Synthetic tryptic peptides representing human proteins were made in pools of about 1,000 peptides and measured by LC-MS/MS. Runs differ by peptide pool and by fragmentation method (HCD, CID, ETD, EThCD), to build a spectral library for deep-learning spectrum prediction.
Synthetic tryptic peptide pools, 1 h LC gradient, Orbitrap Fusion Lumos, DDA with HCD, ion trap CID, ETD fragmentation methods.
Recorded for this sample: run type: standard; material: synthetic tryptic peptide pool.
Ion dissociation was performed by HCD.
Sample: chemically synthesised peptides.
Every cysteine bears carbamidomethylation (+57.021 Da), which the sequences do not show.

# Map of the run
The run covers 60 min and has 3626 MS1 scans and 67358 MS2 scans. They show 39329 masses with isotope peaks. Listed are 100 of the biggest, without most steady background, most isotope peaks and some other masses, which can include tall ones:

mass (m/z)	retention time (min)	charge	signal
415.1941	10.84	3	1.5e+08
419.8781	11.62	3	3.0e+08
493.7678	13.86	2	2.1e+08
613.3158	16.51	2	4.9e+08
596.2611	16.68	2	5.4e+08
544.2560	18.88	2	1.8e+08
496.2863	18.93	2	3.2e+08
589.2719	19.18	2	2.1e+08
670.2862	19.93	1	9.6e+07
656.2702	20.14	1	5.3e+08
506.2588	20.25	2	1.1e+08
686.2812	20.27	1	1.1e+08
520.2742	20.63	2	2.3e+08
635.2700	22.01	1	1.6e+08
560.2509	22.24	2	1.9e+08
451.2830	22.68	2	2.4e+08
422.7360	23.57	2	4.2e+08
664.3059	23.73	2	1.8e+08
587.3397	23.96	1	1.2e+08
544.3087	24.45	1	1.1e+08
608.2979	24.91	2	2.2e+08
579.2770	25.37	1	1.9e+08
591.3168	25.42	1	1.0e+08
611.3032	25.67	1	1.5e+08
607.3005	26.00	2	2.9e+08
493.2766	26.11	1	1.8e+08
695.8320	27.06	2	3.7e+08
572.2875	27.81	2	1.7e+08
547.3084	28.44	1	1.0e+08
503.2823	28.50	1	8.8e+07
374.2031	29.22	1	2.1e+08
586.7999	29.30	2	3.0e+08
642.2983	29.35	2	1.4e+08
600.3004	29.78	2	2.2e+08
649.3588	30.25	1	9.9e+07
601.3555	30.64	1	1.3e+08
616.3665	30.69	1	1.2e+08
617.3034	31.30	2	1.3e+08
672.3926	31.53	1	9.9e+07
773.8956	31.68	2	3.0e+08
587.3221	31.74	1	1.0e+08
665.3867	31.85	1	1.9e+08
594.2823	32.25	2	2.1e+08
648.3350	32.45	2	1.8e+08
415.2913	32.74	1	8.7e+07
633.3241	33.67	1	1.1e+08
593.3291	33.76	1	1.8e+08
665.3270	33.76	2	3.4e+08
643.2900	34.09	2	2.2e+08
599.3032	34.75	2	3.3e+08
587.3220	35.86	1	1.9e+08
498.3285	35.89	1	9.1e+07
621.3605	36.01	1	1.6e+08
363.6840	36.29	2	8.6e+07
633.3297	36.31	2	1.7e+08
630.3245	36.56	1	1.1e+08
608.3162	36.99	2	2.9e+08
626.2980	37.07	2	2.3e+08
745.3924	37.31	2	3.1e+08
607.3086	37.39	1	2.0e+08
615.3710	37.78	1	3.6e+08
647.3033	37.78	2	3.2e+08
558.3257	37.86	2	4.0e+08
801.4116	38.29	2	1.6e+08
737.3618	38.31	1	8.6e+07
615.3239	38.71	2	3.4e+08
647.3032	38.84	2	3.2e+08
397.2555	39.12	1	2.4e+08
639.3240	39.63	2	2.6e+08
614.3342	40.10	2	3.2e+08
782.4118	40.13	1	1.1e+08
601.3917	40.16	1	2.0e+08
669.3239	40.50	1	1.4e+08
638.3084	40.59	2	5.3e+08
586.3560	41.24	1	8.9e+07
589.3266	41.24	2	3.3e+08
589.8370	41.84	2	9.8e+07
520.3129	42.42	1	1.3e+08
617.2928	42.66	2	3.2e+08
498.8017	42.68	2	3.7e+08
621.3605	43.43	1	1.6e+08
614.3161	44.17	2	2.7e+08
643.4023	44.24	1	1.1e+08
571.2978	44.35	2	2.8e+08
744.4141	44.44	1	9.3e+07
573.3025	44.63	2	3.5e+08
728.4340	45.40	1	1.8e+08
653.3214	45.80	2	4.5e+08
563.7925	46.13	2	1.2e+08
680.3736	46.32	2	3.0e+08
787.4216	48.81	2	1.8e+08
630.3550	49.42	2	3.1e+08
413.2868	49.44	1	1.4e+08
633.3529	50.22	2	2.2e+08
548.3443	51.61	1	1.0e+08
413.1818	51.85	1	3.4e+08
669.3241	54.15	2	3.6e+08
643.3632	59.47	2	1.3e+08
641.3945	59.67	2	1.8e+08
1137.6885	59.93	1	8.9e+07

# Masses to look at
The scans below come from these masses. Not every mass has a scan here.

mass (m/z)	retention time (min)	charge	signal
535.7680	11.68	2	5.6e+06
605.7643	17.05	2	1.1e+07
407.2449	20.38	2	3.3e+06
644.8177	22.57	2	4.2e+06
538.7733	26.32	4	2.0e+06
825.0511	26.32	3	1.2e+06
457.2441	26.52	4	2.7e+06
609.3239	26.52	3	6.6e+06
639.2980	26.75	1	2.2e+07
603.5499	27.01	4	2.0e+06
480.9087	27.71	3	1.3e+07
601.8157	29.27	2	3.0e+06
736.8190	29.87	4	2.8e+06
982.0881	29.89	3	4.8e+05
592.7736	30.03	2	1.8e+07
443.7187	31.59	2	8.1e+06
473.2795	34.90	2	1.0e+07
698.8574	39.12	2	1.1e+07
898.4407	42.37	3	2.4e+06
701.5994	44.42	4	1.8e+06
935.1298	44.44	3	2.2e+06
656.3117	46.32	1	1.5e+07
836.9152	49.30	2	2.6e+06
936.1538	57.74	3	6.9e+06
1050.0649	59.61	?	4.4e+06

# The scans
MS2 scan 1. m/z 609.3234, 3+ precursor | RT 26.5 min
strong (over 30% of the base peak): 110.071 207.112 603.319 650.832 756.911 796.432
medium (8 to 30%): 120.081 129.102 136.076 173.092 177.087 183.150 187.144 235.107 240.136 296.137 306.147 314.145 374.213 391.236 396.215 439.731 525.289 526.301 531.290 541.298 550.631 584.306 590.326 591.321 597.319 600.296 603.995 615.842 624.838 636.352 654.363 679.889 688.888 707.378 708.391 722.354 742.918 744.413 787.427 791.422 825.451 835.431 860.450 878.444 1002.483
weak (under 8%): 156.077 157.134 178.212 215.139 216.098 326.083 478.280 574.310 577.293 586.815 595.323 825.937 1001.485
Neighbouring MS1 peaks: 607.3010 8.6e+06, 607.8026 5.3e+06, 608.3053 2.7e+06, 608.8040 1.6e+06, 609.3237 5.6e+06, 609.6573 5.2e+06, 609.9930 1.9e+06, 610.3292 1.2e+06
ID: SFSQKGSLISHQLVHTG
Assignment confidence: 0.99
Runners-up: none in contention
Explained peaks: 110.071 immonium H, 120.081 immonium F, 177.087 y2, 207.112 y4++, 216.098 int SQ, 235.107 b2, 296.137 y3-H2O, 314.145 y3, 396.215 y7++, 439.731 y8++, 478.280 int HQLV, 526.301 y5, 531.290 y15+++, 586.815 b11++, 603.319 precursor-H2O+++, 615.842 y12-H2O++, 624.838 y12++, 636.352 y6-H2O, 650.832 b12++, 654.363 y6, 679.889 y13-H2O++, 688.888 y13++, 707.378 b13++, 722.354 b7, 744.413 y14-NH3++, 756.911 b14++, 787.427 y15-H2O++, 791.422 y7, 796.432 y15++, 825.451 b15++, 835.431 b8, 860.450 y8-H2O, 878.444 y8

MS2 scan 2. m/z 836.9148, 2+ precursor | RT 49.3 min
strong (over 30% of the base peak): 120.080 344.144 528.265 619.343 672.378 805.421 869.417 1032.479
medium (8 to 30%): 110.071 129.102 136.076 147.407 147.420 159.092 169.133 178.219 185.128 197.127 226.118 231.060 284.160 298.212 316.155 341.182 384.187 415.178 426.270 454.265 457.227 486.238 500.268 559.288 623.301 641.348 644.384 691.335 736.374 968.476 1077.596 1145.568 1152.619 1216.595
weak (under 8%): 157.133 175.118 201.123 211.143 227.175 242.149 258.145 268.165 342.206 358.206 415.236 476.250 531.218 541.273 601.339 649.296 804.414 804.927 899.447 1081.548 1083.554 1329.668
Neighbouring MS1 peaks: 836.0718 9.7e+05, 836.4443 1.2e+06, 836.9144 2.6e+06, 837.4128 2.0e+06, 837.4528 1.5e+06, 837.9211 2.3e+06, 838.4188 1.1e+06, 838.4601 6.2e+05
ID: DDIIALYPQLM(ox)HLD
Assignment confidence: 0.99
Runners-up: none in contention
Explained peaks: 110.071 immonium H, 136.076 immonium Y, 157.133 int IA-CO, 185.128 int IA, 226.118 int PQ, 227.175 int II, 231.060 b2, 242.149 int QL, 298.212 int IIA, 342.206 int DII, 344.144 b3, 384.187 y3, 457.227 b4, 486.238 int PQLM(ox), 500.268 a5, 528.265 b5, 531.218 y4, 623.301 int PQLM(ox)H, 641.348 b6, 736.374 int PQLM(ox)HL, 804.414 b7, 805.421 y7-CH4SO, 869.417 y7, 968.476 y8-CH4SO, 1032.479 y8, 1145.568 y9, 1216.595 y10, 1329.668 y11

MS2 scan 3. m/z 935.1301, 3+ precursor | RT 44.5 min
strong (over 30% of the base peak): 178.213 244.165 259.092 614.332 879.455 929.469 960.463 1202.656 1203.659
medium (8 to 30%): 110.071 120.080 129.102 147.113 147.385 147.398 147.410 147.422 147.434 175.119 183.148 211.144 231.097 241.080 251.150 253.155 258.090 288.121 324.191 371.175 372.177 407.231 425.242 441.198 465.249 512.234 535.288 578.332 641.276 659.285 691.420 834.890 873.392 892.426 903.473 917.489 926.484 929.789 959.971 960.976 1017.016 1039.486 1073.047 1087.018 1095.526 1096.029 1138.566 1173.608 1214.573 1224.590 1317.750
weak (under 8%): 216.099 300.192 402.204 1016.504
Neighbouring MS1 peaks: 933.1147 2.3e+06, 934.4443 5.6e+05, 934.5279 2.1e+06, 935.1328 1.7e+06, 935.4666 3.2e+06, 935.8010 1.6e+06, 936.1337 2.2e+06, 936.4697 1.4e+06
ID: EELSAELLHLSLNTDVCHQPCIPK
Assignment confidence: 0.99
Runners-up: none in contention
Explained peaks: 110.071 immonium H, 129.102 y1-H2O, 147.113 y1, 183.148 int IP-CO, 211.144 int IP, 216.099 int NT, 231.097 a2, 241.080 b2-H2O, 244.165 y2, 251.150 int LH, 258.090 int PC, 259.092 b2, 288.121 int SAE, 371.175 int PCI, 372.177 b3, 441.198 b4-H2O, 512.234 b5-H2O, 614.332 y5, 641.276 b6-H2O, 659.285 b6, 834.890 y14++, 879.455 y7, 929.469 precursor-NH3+++, 929.789 precursor-NH3+++ iso1, 959.971 y16++, 960.463 y16++ iso1, 960.976 y16++ iso2, 1016.504 y17++, 1017.016 y17++ iso1, 1039.486 y8, 1073.047 y18++, 1087.018 b19-NH3++, 1095.526 b19++, 1096.029 b19++ iso1, 1138.566 y9

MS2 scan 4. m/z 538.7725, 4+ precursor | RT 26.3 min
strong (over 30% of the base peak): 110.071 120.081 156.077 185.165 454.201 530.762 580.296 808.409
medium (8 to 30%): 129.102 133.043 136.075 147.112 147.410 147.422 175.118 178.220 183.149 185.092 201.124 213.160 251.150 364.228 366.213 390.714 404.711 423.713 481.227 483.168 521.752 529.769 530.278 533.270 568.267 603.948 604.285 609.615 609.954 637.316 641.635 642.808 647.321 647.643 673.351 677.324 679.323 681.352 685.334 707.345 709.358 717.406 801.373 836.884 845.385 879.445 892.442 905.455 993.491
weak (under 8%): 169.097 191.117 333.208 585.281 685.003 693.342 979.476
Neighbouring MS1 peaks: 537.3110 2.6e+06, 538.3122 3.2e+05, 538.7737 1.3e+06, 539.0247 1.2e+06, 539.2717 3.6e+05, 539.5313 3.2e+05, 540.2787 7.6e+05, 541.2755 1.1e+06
ID: VLIHAGGCANVVDHQGASPLH
Assignment confidence: 0.99
Runners-up: none in contention
Explained peaks: 110.071 immonium H, 133.043 immonium C(cam), 156.077 y1, 185.092 int SP, 185.165 a2, 213.160 b2, 251.150 y2-H2O, 364.228 int LIH, 366.213 y3, 404.711 b8++, 423.713 y8++, 481.227 y9++, 521.752 y10-H2O++, 530.762 y10++, 580.296 y11++, 609.615 y18+++, 609.954 y18+++ iso1, 637.316 y12++, 685.003 y20+++, 685.334 y20+++ iso1, 709.358 y7, 808.409 b8, 836.884 y17-NH3++, 845.385 y17++, 879.445 b9, 993.491 b10

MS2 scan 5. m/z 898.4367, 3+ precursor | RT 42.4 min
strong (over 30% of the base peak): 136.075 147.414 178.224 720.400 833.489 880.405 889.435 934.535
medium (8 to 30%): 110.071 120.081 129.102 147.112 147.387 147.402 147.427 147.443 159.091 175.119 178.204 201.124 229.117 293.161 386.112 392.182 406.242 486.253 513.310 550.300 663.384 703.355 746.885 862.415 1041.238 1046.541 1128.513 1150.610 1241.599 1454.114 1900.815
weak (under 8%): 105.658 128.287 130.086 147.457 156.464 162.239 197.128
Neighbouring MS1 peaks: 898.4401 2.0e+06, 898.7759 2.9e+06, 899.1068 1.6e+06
ID: LDYVEEHQNLSTNSETLGIEVFR
Assignment confidence: 0.99
Runners-up: none in contention
Explained peaks: 110.071 immonium H, 120.081 immonium F, 136.075 immonium Y, 175.119 y1, 201.124 a2, 229.117 b2, 392.182 b3, 550.300 y4, 663.384 y5, 720.400 y6, 833.489 y7, 880.405 b15++, 934.535 y8, 1046.541 y9-NH3, 1128.513 b9, 1150.610 y10, 1241.599 b10

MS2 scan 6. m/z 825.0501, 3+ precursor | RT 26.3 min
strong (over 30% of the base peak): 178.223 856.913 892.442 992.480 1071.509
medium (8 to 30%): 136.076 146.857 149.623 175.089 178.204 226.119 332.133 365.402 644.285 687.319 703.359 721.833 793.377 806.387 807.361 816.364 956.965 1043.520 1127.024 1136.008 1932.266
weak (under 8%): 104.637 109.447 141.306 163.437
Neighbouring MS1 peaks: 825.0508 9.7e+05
ID: MAEGTAEAPLENGGGGDSGAGALERGV
Assignment confidence: 0.85
Runners-up: something else, probability 0.15
Explained peaks: 175.089 a2, 332.133 b3, 687.319 y16++, 856.913 y19++, 892.442 y20++, 956.965 y21++, 992.480 y22++, 1071.509 y24++, 1127.024 y25-H2O++, 1136.008 y25++

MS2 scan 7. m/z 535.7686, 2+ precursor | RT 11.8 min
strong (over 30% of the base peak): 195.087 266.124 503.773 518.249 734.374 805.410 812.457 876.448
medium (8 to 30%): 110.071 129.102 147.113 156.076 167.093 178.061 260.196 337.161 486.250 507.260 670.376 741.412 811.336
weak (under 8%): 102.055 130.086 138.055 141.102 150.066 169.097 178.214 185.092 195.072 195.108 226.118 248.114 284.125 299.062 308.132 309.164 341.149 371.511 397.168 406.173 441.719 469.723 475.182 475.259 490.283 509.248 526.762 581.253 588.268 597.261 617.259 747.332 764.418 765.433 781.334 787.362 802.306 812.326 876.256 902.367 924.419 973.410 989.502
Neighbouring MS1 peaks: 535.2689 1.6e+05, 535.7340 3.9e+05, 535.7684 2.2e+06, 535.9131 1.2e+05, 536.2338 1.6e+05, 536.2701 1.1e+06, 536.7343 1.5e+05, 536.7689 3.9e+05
ID: GHAAPM(ox)TEIK
Assignment confidence: 0.99
Runners-up: none in contention
Explained peaks: 102.055 immonium E, 110.071 immonium H, 129.102 y1-H2O, 130.086 y1-NH3, 141.102 int AP-CO, 147.113 y1, 167.093 a2, 169.097 int AP, 195.087 b2, 248.114 b3-H2O, 260.196 y2, 266.124 b3, 309.164 a4, 337.161 b4, 397.168 b8-H2O++, 406.173 b8++, 475.182 int PM(ox)TE, 475.259 y9-CH4SO++, 490.283 y4, 503.773 precursor-CH4SO++, 507.260 y9++, 526.762 precursor-H2O++, 581.253 b6, 588.268 int PM(ox)TEI, 670.376 y6-CH4SO, 734.374 y6, 741.412 y7-CH4SO, 747.332 b8-CH4SO, 805.410 y7, 811.336 b8, 812.326 b8 iso1, 812.457 y8-CH4SO, 876.448 y8, 924.419 b9

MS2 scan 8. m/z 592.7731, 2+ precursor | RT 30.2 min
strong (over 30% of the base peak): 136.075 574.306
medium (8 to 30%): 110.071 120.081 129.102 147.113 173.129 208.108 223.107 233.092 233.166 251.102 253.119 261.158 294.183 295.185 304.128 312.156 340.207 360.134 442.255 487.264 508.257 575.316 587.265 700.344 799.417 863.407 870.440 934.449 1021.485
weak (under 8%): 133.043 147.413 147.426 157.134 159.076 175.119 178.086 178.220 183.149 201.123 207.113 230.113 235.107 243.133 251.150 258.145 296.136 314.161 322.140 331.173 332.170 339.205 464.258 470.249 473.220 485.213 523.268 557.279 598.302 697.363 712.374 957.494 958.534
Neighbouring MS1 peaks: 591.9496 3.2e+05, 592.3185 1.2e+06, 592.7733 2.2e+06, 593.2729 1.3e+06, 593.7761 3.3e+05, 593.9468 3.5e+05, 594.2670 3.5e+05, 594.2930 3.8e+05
ID: YSAYLNIHM(ox)G
Assignment confidence: 0.99
Runners-up: none in contention
Explained peaks: 110.071 immonium H, 136.075 immonium Y, 159.076 y2-CH4SO, 207.113 int AY-CO, 223.107 a2, 233.092 b2-H2O, 235.107 int AY, 251.102 b2, 251.150 int IH, 296.136 y3-CH4SO, 304.128 b3-H2O, 322.140 b3, 360.134 y3, 473.220 y4, 485.213 b4, 523.268 y5-CH4SO, 587.265 y5, 598.302 b5, 700.344 y6, 799.417 y7-CH4SO, 863.407 y7, 870.440 y8-CH4SO, 934.449 y8, 957.494 y9-CH4SO, 1021.485 y9

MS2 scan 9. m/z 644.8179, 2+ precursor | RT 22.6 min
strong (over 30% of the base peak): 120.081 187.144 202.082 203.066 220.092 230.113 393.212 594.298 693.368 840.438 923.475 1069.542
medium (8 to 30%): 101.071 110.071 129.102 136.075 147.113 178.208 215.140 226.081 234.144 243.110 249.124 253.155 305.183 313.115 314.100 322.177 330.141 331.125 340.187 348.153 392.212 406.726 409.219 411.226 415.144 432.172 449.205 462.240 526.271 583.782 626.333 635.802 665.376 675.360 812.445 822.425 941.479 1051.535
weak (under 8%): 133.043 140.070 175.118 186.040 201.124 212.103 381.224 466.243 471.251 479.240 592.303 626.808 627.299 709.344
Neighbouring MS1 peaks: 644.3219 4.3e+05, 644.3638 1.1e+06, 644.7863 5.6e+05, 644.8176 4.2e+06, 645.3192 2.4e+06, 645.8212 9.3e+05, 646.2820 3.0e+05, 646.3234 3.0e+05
ID: TIGHGQVFTQNS
Assignment confidence: 0.99
Runners-up: none in contention
Explained peaks: 101.071 immonium Q, 110.071 immonium H, 120.081 immonium F, 187.144 a2, 202.082 y2-H2O, 203.066 y2-NH3, 212.103 int TQ-H2O, 215.140 b2, 220.092 y2, 230.113 int TQ, 243.110 int QN, 249.124 int FT, 330.141 y3-H2O, 331.125 y3-NH3, 348.153 y3, 381.224 a4, 409.219 b4, 432.172 y4-NH3, 449.205 y4, 462.240 b9-H2O++, 466.243 b5, 471.251 b9++, 526.271 b10-H2O++, 583.782 b11-NH3++, 592.303 b11++, 594.298 b6, 635.802 precursor-H2O++, 665.376 a7, 675.360 b7-H2O, 693.368 b7, 812.445 a8, 822.425 b8-H2O, 840.438 b8, 923.475 b9-H2O, 941.479 b9, 1051.535 b10-H2O, 1069.542 b10

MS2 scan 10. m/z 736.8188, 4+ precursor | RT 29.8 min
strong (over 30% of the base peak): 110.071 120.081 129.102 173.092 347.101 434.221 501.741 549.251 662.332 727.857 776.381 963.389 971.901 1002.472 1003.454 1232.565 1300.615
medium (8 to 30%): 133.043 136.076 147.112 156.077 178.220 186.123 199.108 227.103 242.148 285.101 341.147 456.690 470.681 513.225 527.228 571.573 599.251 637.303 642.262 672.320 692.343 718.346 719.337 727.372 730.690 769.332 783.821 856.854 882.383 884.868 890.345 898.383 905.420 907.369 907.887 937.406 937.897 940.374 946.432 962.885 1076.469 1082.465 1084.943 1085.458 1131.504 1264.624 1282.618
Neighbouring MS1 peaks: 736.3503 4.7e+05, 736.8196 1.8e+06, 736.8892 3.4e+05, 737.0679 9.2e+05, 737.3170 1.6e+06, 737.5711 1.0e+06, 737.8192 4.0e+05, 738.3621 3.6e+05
ID: CGECGKTFIQCSHFTEPENIDTGEK
Assignment confidence: 0.99
Runners-up: none in contention
Explained peaks: 110.071 immonium H, 120.081 immonium F, 129.102 y1-H2O, 133.043 a1, 147.112 y1, 186.123 int GK, 199.108 int EP-CO, 227.103 int EP, 242.148 int IQ, 341.147 int PEN, 347.101 b3, 434.221 y4, 470.681 b8++, 501.741 y9++, 527.228 b9++, 549.251 y5, 571.573 b14+++, 662.332 y6, 776.381 y7, 856.854 b14++, 882.383 y15++, 898.383 b15-H2O++, 905.420 y8, 907.369 b15++, 937.406 y16-H2O++, 937.897 y16-NH3++, 940.374 b8, 946.432 y16++, 962.885 b16-H2O++, 963.389 b16-NH3++, 971.901 b16++, 1002.472 y9, 1076.469 y18++, 1084.943 b18++, 1085.458 b18++ iso1, 1131.504 y10, 1232.565 y11

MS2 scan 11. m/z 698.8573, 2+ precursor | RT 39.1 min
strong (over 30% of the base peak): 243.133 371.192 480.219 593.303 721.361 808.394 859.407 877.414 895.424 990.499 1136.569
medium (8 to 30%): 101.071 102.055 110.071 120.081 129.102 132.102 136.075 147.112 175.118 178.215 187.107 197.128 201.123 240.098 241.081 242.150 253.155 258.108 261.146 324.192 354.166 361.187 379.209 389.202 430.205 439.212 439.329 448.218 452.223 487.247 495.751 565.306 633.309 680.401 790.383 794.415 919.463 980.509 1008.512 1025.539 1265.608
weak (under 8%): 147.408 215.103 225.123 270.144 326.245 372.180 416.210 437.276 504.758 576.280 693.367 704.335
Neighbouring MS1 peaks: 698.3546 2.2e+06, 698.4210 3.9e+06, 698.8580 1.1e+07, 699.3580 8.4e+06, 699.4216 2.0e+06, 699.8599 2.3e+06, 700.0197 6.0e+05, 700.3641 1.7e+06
ID: DVQHLQSSLQEL
Assignment confidence: 0.99
Runners-up: none in contention
Explained peaks: 101.071 immonium Q, 102.055 immonium E, 110.071 immonium H, 132.102 y1, 187.107 a2, 201.123 int SL, 215.103 b2, 240.098 int QE-H2O, 242.150 int LQ, 243.133 y2-H2O, 258.108 int QE, 261.146 y2, 361.187 b6++, 371.192 y3-H2O, 372.180 y3-NH3, 379.209 int QHL, 389.202 y3, 416.210 int LQSS, 439.212 b8-H2O++, 448.218 b8++, 452.223 a4, 480.219 b4, 495.751 b9-H2O++, 504.758 b9++, 565.306 a5, 576.280 b5-NH3, 593.303 b5, 633.309 b11++, 693.367 a6, 704.335 b6-NH3, 721.361 b6, 790.383 b7-H2O, 808.394 b7, 877.414 b8-H2O, 895.424 b8, 980.509 a9, 990.499 b9-H2O, 1008.512 b9, 1136.569 b10, 1265.608 b11

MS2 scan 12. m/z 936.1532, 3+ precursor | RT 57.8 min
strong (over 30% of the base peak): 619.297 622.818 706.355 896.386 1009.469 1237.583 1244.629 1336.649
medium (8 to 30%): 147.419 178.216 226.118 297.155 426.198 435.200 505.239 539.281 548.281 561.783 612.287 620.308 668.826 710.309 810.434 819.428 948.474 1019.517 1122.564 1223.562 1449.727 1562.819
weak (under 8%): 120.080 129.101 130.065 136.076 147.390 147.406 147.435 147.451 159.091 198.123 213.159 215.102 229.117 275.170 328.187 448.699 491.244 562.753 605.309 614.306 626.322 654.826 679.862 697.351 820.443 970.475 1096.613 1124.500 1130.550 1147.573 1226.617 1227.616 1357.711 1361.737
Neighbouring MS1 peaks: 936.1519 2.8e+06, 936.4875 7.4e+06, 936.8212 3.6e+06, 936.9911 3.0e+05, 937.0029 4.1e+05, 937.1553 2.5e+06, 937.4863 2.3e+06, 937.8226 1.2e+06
ID: IAGDHSEWLIDVLLPQAEISAICQK
Assignment confidence: 0.99
Runners-up: none in contention
Explained peaks: 129.101 y1-H2O, 159.091 immonium W, 198.123 int PQ-CO, 213.159 int VL, 215.102 int DV, 226.118 int PQ, 229.117 int ID, 275.170 y2, 297.155 int PQA, 328.187 int IDV, 426.198 int PQAE, 435.200 y3, 448.699 b8++, 505.239 b9++, 539.281 int PQAEI, 548.281 y4, 561.783 b10++, 614.306 y11-NH3++, 619.297 b11++, 622.818 y11++, 626.322 int PQAEIS, 668.826 b12++, 706.355 y6, 710.309 b7, 819.428 y7, 820.443 y7 iso1, 896.386 b8, 948.474 y8, 1009.469 b9, 1019.517 y9, 1122.564 b10, 1130.550 y10-NH3, 1147.573 y10, 1226.617 y11-H2O, 1237.583 b11, 1244.629 y11, 1336.649 b12, 1357.711 y12, 1449.727 b13, 1562.819 b14

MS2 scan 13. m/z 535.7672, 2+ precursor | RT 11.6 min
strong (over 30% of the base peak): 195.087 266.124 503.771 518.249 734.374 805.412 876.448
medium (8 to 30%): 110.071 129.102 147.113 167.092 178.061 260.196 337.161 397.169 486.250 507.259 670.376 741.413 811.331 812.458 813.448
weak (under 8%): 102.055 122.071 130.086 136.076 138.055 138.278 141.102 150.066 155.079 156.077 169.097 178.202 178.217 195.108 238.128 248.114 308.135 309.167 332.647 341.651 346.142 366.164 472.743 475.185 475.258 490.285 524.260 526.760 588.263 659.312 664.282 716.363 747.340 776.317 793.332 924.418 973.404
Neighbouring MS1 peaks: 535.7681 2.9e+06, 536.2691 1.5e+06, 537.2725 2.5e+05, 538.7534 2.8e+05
The same precursor as scan 7 and at about the same time. Shared peaks include scan 7's b9, y1, y2, y4, y6, y7, y8 and y9++.
ID: GHAAPM(ox)TEIK
Assignment confidence: 0.99
Runners-up: none in contention
Explained peaks: 102.055 immonium E, 110.071 immonium H, 129.102 y1-H2O, 130.086 y1-NH3, 141.102 int AP-CO, 147.113 y1, 167.092 a2, 169.097 int AP, 195.087 b2, 238.128 a3, 248.114 b3-H2O, 260.196 y2, 266.124 b3, 309.167 a4, 332.647 b7-H2O++, 337.161 b4, 341.651 b7++, 346.142 int PM(ox)T, 397.169 b8-H2O++, 475.185 int PM(ox)TE, 475.258 y9-CH4SO++, 490.285 y4, 503.771 precursor-CH4SO++, 507.259 y9++, 526.760 precursor-H2O++, 588.263 int PM(ox)TEI, 664.282 b7-H2O, 670.376 y6-CH4SO, 716.363 y6-H2O, 734.374 y6, 741.413 y7-CH4SO, 747.340 b8-CH4SO, 793.332 b8-H2O, 805.412 y7, 811.331 b8, 812.458 y8-CH4SO, 813.448 y8-CH4SO iso1, 876.448 y8, 924.418 b9

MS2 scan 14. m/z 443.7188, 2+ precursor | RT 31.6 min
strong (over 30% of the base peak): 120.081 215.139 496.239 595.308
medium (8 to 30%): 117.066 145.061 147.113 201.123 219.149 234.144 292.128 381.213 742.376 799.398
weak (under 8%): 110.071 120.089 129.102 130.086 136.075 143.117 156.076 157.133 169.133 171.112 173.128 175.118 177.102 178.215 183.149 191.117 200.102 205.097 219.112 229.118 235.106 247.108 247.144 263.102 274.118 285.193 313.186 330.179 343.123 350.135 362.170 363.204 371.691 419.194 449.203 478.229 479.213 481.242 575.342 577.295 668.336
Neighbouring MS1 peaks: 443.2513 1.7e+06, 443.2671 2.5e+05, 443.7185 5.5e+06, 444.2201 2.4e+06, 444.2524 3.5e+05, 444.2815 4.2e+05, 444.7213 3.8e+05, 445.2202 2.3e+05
ID: SGFVDFSK
Assignment confidence: 0.99
Runners-up: none in contention
Explained peaks: 117.066 a2, 120.081 immonium F, 129.102 y1-H2O, 130.086 y1-NH3, 145.061 b2, 147.113 y1, 177.102 int GF-CO, 205.097 int GF, 219.149 int FV-CO, 234.144 y2, 235.106 int FS, 247.144 int FV, 263.102 int DF, 274.118 b3-H2O, 292.128 b3, 350.135 int DFS, 362.170 int FVD, 363.204 y3-H2O, 371.691 y6++, 381.213 y3, 419.194 int GFVD, 449.203 int VDFS, 478.229 y4-H2O, 479.213 y4-NH3, 496.239 y4, 577.295 y5-H2O, 595.308 y5, 742.376 y6, 799.398 y7

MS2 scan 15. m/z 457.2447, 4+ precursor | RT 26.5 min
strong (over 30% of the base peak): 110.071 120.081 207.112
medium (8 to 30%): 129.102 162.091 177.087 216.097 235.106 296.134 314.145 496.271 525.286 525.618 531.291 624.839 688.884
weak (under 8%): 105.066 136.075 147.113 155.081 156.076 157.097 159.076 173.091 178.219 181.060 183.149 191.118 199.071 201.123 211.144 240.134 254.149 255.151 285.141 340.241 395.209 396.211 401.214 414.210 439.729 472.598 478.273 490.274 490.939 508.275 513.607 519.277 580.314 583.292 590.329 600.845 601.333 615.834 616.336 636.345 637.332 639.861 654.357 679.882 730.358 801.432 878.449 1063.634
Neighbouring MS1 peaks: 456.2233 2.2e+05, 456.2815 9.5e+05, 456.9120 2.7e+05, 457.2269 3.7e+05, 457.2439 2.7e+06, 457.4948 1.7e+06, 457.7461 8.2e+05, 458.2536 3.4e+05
Same neutral mass as scan 1, at another charge and at about the same time. The peaks in common include scan 1's y4++, y6, y7++, y8, y8++, y12++, y13++ and y15+++.
ID: SFSQKGSLISHQLVHTG
Assignment confidence: 0.99
Runners-up: none in contention
Explained peaks: 110.071 immonium H, 120.081 immonium F, 159.076 y2-H2O, 177.087 y2, 201.123 int SL, 207.112 y4++, 216.097 int SQ, 235.106 b2, 296.134 y3-H2O, 314.145 y3, 395.209 y4-H2O, 396.211 y7++, 401.214 int SQKG, 439.729 y8++, 478.273 int HQLV, 496.271 y9++, 531.291 y15+++, 580.314 y16+++, 615.834 y12-H2O++, 616.336 y12-H2O++ iso1, 624.839 y12++, 636.345 y6-H2O, 637.332 y6-NH3, 654.357 y6, 679.882 y13-H2O++, 688.884 y13++, 878.449 y8

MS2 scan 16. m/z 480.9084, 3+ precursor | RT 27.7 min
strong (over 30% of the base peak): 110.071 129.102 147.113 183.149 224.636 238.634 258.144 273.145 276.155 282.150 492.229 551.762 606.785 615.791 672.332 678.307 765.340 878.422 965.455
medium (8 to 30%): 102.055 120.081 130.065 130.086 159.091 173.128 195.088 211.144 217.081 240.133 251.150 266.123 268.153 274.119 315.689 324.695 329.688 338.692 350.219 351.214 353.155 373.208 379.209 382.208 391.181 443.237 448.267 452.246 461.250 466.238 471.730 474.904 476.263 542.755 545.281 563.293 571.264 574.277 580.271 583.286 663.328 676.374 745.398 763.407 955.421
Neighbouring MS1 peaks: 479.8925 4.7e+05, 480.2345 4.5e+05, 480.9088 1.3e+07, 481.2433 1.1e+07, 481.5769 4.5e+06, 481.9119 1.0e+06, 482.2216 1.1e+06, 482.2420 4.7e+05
ID: PLAGHSLSWTDEK
Assignment confidence: 0.99
Runners-up: none in contention
Explained peaks: 102.055 immonium E, 110.071 immonium H, 129.102 y1-H2O, 130.086 y1-NH3, 147.113 y1, 159.091 immonium W, 183.149 a2, 195.088 int GH, 211.144 b2, 217.081 int TD, 238.634 b5++, 258.144 y2-H2O, 266.123 int AGH, 273.145 b6-H2O++, 274.119 int SW, 276.155 y2, 282.150 b6++, 329.688 b7-H2O++, 338.692 b7++, 353.155 int AGHS, 379.209 int LAGH, 382.208 b8++, 391.181 y3, 448.267 a5, 466.238 b9-H2O++, 474.904 precursor-H2O+++, 476.263 b5, 492.229 y4, 542.755 y9-H2O++, 545.281 b6-H2O, 551.762 y9++, 563.293 b6, 571.264 y10-H2O++, 574.277 b11-H2O++, 580.271 y10++, 583.286 b11++, 606.785 y11-H2O++, 615.791 y11++, 663.328 y12-H2O++, 672.332 y12++, 676.374 b7, 678.307 y5, 745.398 b8-H2O, 763.407 b8, 765.340 y6, 878.422 y7, 965.455 y8

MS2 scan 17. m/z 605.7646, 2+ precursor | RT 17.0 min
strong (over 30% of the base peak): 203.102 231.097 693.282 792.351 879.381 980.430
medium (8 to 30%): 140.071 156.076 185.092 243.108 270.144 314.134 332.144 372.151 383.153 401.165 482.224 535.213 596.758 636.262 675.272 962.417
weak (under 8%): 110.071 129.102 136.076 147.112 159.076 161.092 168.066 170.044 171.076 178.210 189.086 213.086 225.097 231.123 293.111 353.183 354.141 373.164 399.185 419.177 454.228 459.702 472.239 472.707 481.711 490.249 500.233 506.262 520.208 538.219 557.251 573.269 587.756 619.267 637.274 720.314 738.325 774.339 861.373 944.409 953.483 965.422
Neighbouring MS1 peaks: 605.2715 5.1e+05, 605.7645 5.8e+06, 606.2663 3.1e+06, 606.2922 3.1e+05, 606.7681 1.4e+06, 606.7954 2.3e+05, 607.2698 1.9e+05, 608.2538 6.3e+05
ID: TETSVGTYESH
Assignment confidence: 0.99
Runners-up: none in contention
Explained peaks: 110.071 immonium H, 136.076 immonium Y, 156.076 y1, 159.076 int GT, 161.092 int TS-CO, 171.076 int TS-H2O, 189.086 int TS, 203.102 a2, 213.086 b2-H2O, 225.097 y2-H2O, 231.097 b2, 243.108 y2, 293.111 int YE, 314.134 b3-H2O, 332.144 b3, 354.141 y3-H2O, 372.151 y3, 401.165 b4-H2O, 419.177 b4, 481.711 y9-H2O++, 500.233 b5-H2O, 535.213 y4, 557.251 b6-H2O, 596.758 precursor-H2O++, 636.262 y5, 637.274 y5 iso1, 675.272 y6-H2O, 693.282 y6, 774.339 y7-H2O, 792.351 y7, 861.373 y8-H2O, 879.381 y8, 962.417 y9-H2O, 980.430 y9

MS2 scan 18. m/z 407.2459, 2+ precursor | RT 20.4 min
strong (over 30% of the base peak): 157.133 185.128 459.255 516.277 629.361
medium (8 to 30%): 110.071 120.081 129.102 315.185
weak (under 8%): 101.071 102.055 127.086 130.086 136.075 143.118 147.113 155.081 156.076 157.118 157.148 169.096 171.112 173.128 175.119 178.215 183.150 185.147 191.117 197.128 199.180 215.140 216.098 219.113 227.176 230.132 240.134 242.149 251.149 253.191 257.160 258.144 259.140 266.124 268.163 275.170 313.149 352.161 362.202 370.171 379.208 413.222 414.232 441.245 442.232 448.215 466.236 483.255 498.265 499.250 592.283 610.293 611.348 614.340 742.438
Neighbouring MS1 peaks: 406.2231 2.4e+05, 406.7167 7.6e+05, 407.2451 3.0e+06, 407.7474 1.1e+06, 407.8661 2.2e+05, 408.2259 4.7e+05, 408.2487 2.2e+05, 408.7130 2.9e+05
ID: ALLGPSQK
Assignment confidence: 0.99
Runners-up: none in contention
Explained peaks: 101.071 immonium Q, 127.086 int GP-CO, 129.102 y1-H2O, 130.086 y1-NH3, 143.118 int LG-CO, 147.113 y1, 155.081 int GP, 157.133 a2, 171.112 int LG, 185.128 b2, 199.180 int LL-CO, 216.098 int SQ, 227.176 int LL, 230.132 y4++, 257.160 y2-H2O, 258.144 y2-NH3, 268.163 int LGP, 275.170 y2, 313.149 int PSQ, 315.185 y6++, 362.202 y3, 370.171 int GPSQ, 441.245 y4-H2O, 442.232 y4-NH3, 459.255 y4, 498.265 y5-H2O, 499.250 y5-NH3, 516.277 y5, 611.348 y6-H2O, 629.361 y6, 742.438 y7

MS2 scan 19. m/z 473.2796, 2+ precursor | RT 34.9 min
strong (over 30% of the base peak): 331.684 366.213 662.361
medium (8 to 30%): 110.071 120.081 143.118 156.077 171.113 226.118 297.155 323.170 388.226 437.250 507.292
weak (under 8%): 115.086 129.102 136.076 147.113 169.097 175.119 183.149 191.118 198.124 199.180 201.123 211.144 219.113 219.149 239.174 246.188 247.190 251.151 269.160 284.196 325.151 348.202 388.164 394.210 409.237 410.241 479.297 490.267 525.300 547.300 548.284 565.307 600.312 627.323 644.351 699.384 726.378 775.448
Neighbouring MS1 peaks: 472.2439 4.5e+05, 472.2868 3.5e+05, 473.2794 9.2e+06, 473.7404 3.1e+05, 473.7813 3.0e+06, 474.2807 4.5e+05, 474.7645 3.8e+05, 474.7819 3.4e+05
ID: GIIPQAPLH
Assignment confidence: 0.99
Runners-up: none in contention
Explained peaks: 110.071 immonium H, 143.118 a2, 156.077 y1, 169.097 int AP, 171.113 b2, 183.149 int IP-CO, 198.124 int PQ-CO, 211.144 int IP, 226.118 int PQ, 251.151 y2-H2O, 269.160 y2, 284.196 b3, 297.155 int PQA, 323.170 y6-NH3++, 331.684 y6++, 348.202 y3-H2O, 366.213 y3, 388.226 y7++, 394.210 int PQAP, 410.241 int IPQA, 437.250 y4, 507.292 int PQAPL, 548.284 y5-NH3, 565.307 y5, 662.361 y6, 775.448 y7

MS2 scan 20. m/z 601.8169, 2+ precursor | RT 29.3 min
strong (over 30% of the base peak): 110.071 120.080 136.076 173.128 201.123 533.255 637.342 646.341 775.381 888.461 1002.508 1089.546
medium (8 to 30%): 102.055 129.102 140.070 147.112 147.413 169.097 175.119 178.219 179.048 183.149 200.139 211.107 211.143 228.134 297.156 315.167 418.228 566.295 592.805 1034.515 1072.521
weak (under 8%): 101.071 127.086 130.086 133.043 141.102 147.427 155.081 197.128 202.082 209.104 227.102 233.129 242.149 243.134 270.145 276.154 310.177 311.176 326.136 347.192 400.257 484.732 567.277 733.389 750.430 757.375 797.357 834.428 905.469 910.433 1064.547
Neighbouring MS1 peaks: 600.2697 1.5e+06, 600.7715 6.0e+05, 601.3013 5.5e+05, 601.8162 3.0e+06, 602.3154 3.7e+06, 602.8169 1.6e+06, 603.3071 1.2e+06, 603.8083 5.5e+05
ID: LSNLELDAAEK
Assignment confidence: 0.99
Runners-up: none in contention
Explained peaks: 102.055 immonium E, 129.102 y1-H2O, 130.086 y1-NH3, 147.112 y1, 173.128 a2, 200.139 int NL-CO, 201.123 b2, 202.082 int SN, 228.134 int NL, 243.134 int LE, 276.154 y2, 297.156 b3-H2O, 315.167 b3, 347.192 y3, 418.228 y4, 533.255 y5, 592.805 precursor-H2O++, 646.341 y6, 757.375 y7-H2O, 775.381 y7, 888.461 y8, 1002.508 y9, 1072.521 y10-NH3, 1089.546 y10

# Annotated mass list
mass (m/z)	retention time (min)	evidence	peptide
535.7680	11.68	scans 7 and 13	GHAAPM(ox)TEIK
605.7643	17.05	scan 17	TETSVGTYESH
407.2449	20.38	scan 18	ALLGPSQK
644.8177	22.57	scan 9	TIGHGQVFTQNS
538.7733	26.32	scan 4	VLIHAGGCANVVDHQGASPLH
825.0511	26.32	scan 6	MAEGTAEAPLENGGGGDSGAGALERGV
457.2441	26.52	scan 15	SFSQKGSLISHQLVHTG
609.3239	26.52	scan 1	SFSQKGSLISHQLVHTG
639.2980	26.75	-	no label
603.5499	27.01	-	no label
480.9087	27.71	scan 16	PLAGHSLSWTDEK
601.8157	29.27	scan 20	LSNLELDAAEK
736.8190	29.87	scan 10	CGECGKTFIQCSHFTEPENIDTGEK
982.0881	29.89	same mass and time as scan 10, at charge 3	CGECGKTFIQCSHFTEPENIDTGEK
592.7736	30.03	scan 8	YSAYLNIHM(ox)G
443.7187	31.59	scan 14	SGFVDFSK
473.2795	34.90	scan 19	GIIPQAPLH
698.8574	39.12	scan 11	DVQHLQSSLQEL
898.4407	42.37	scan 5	LDYVEEHQNLSTNSETLGIEVFR
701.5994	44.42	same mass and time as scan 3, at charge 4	EELSAELLHLSLNTDVCHQPCIPK
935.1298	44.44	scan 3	EELSAELLHLSLNTDVCHQPCIPK
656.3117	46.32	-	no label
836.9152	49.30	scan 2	DDIIALYPQLM(ox)HLD
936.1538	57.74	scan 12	IAGDHSEWLIDVLLPQAEISAICQK
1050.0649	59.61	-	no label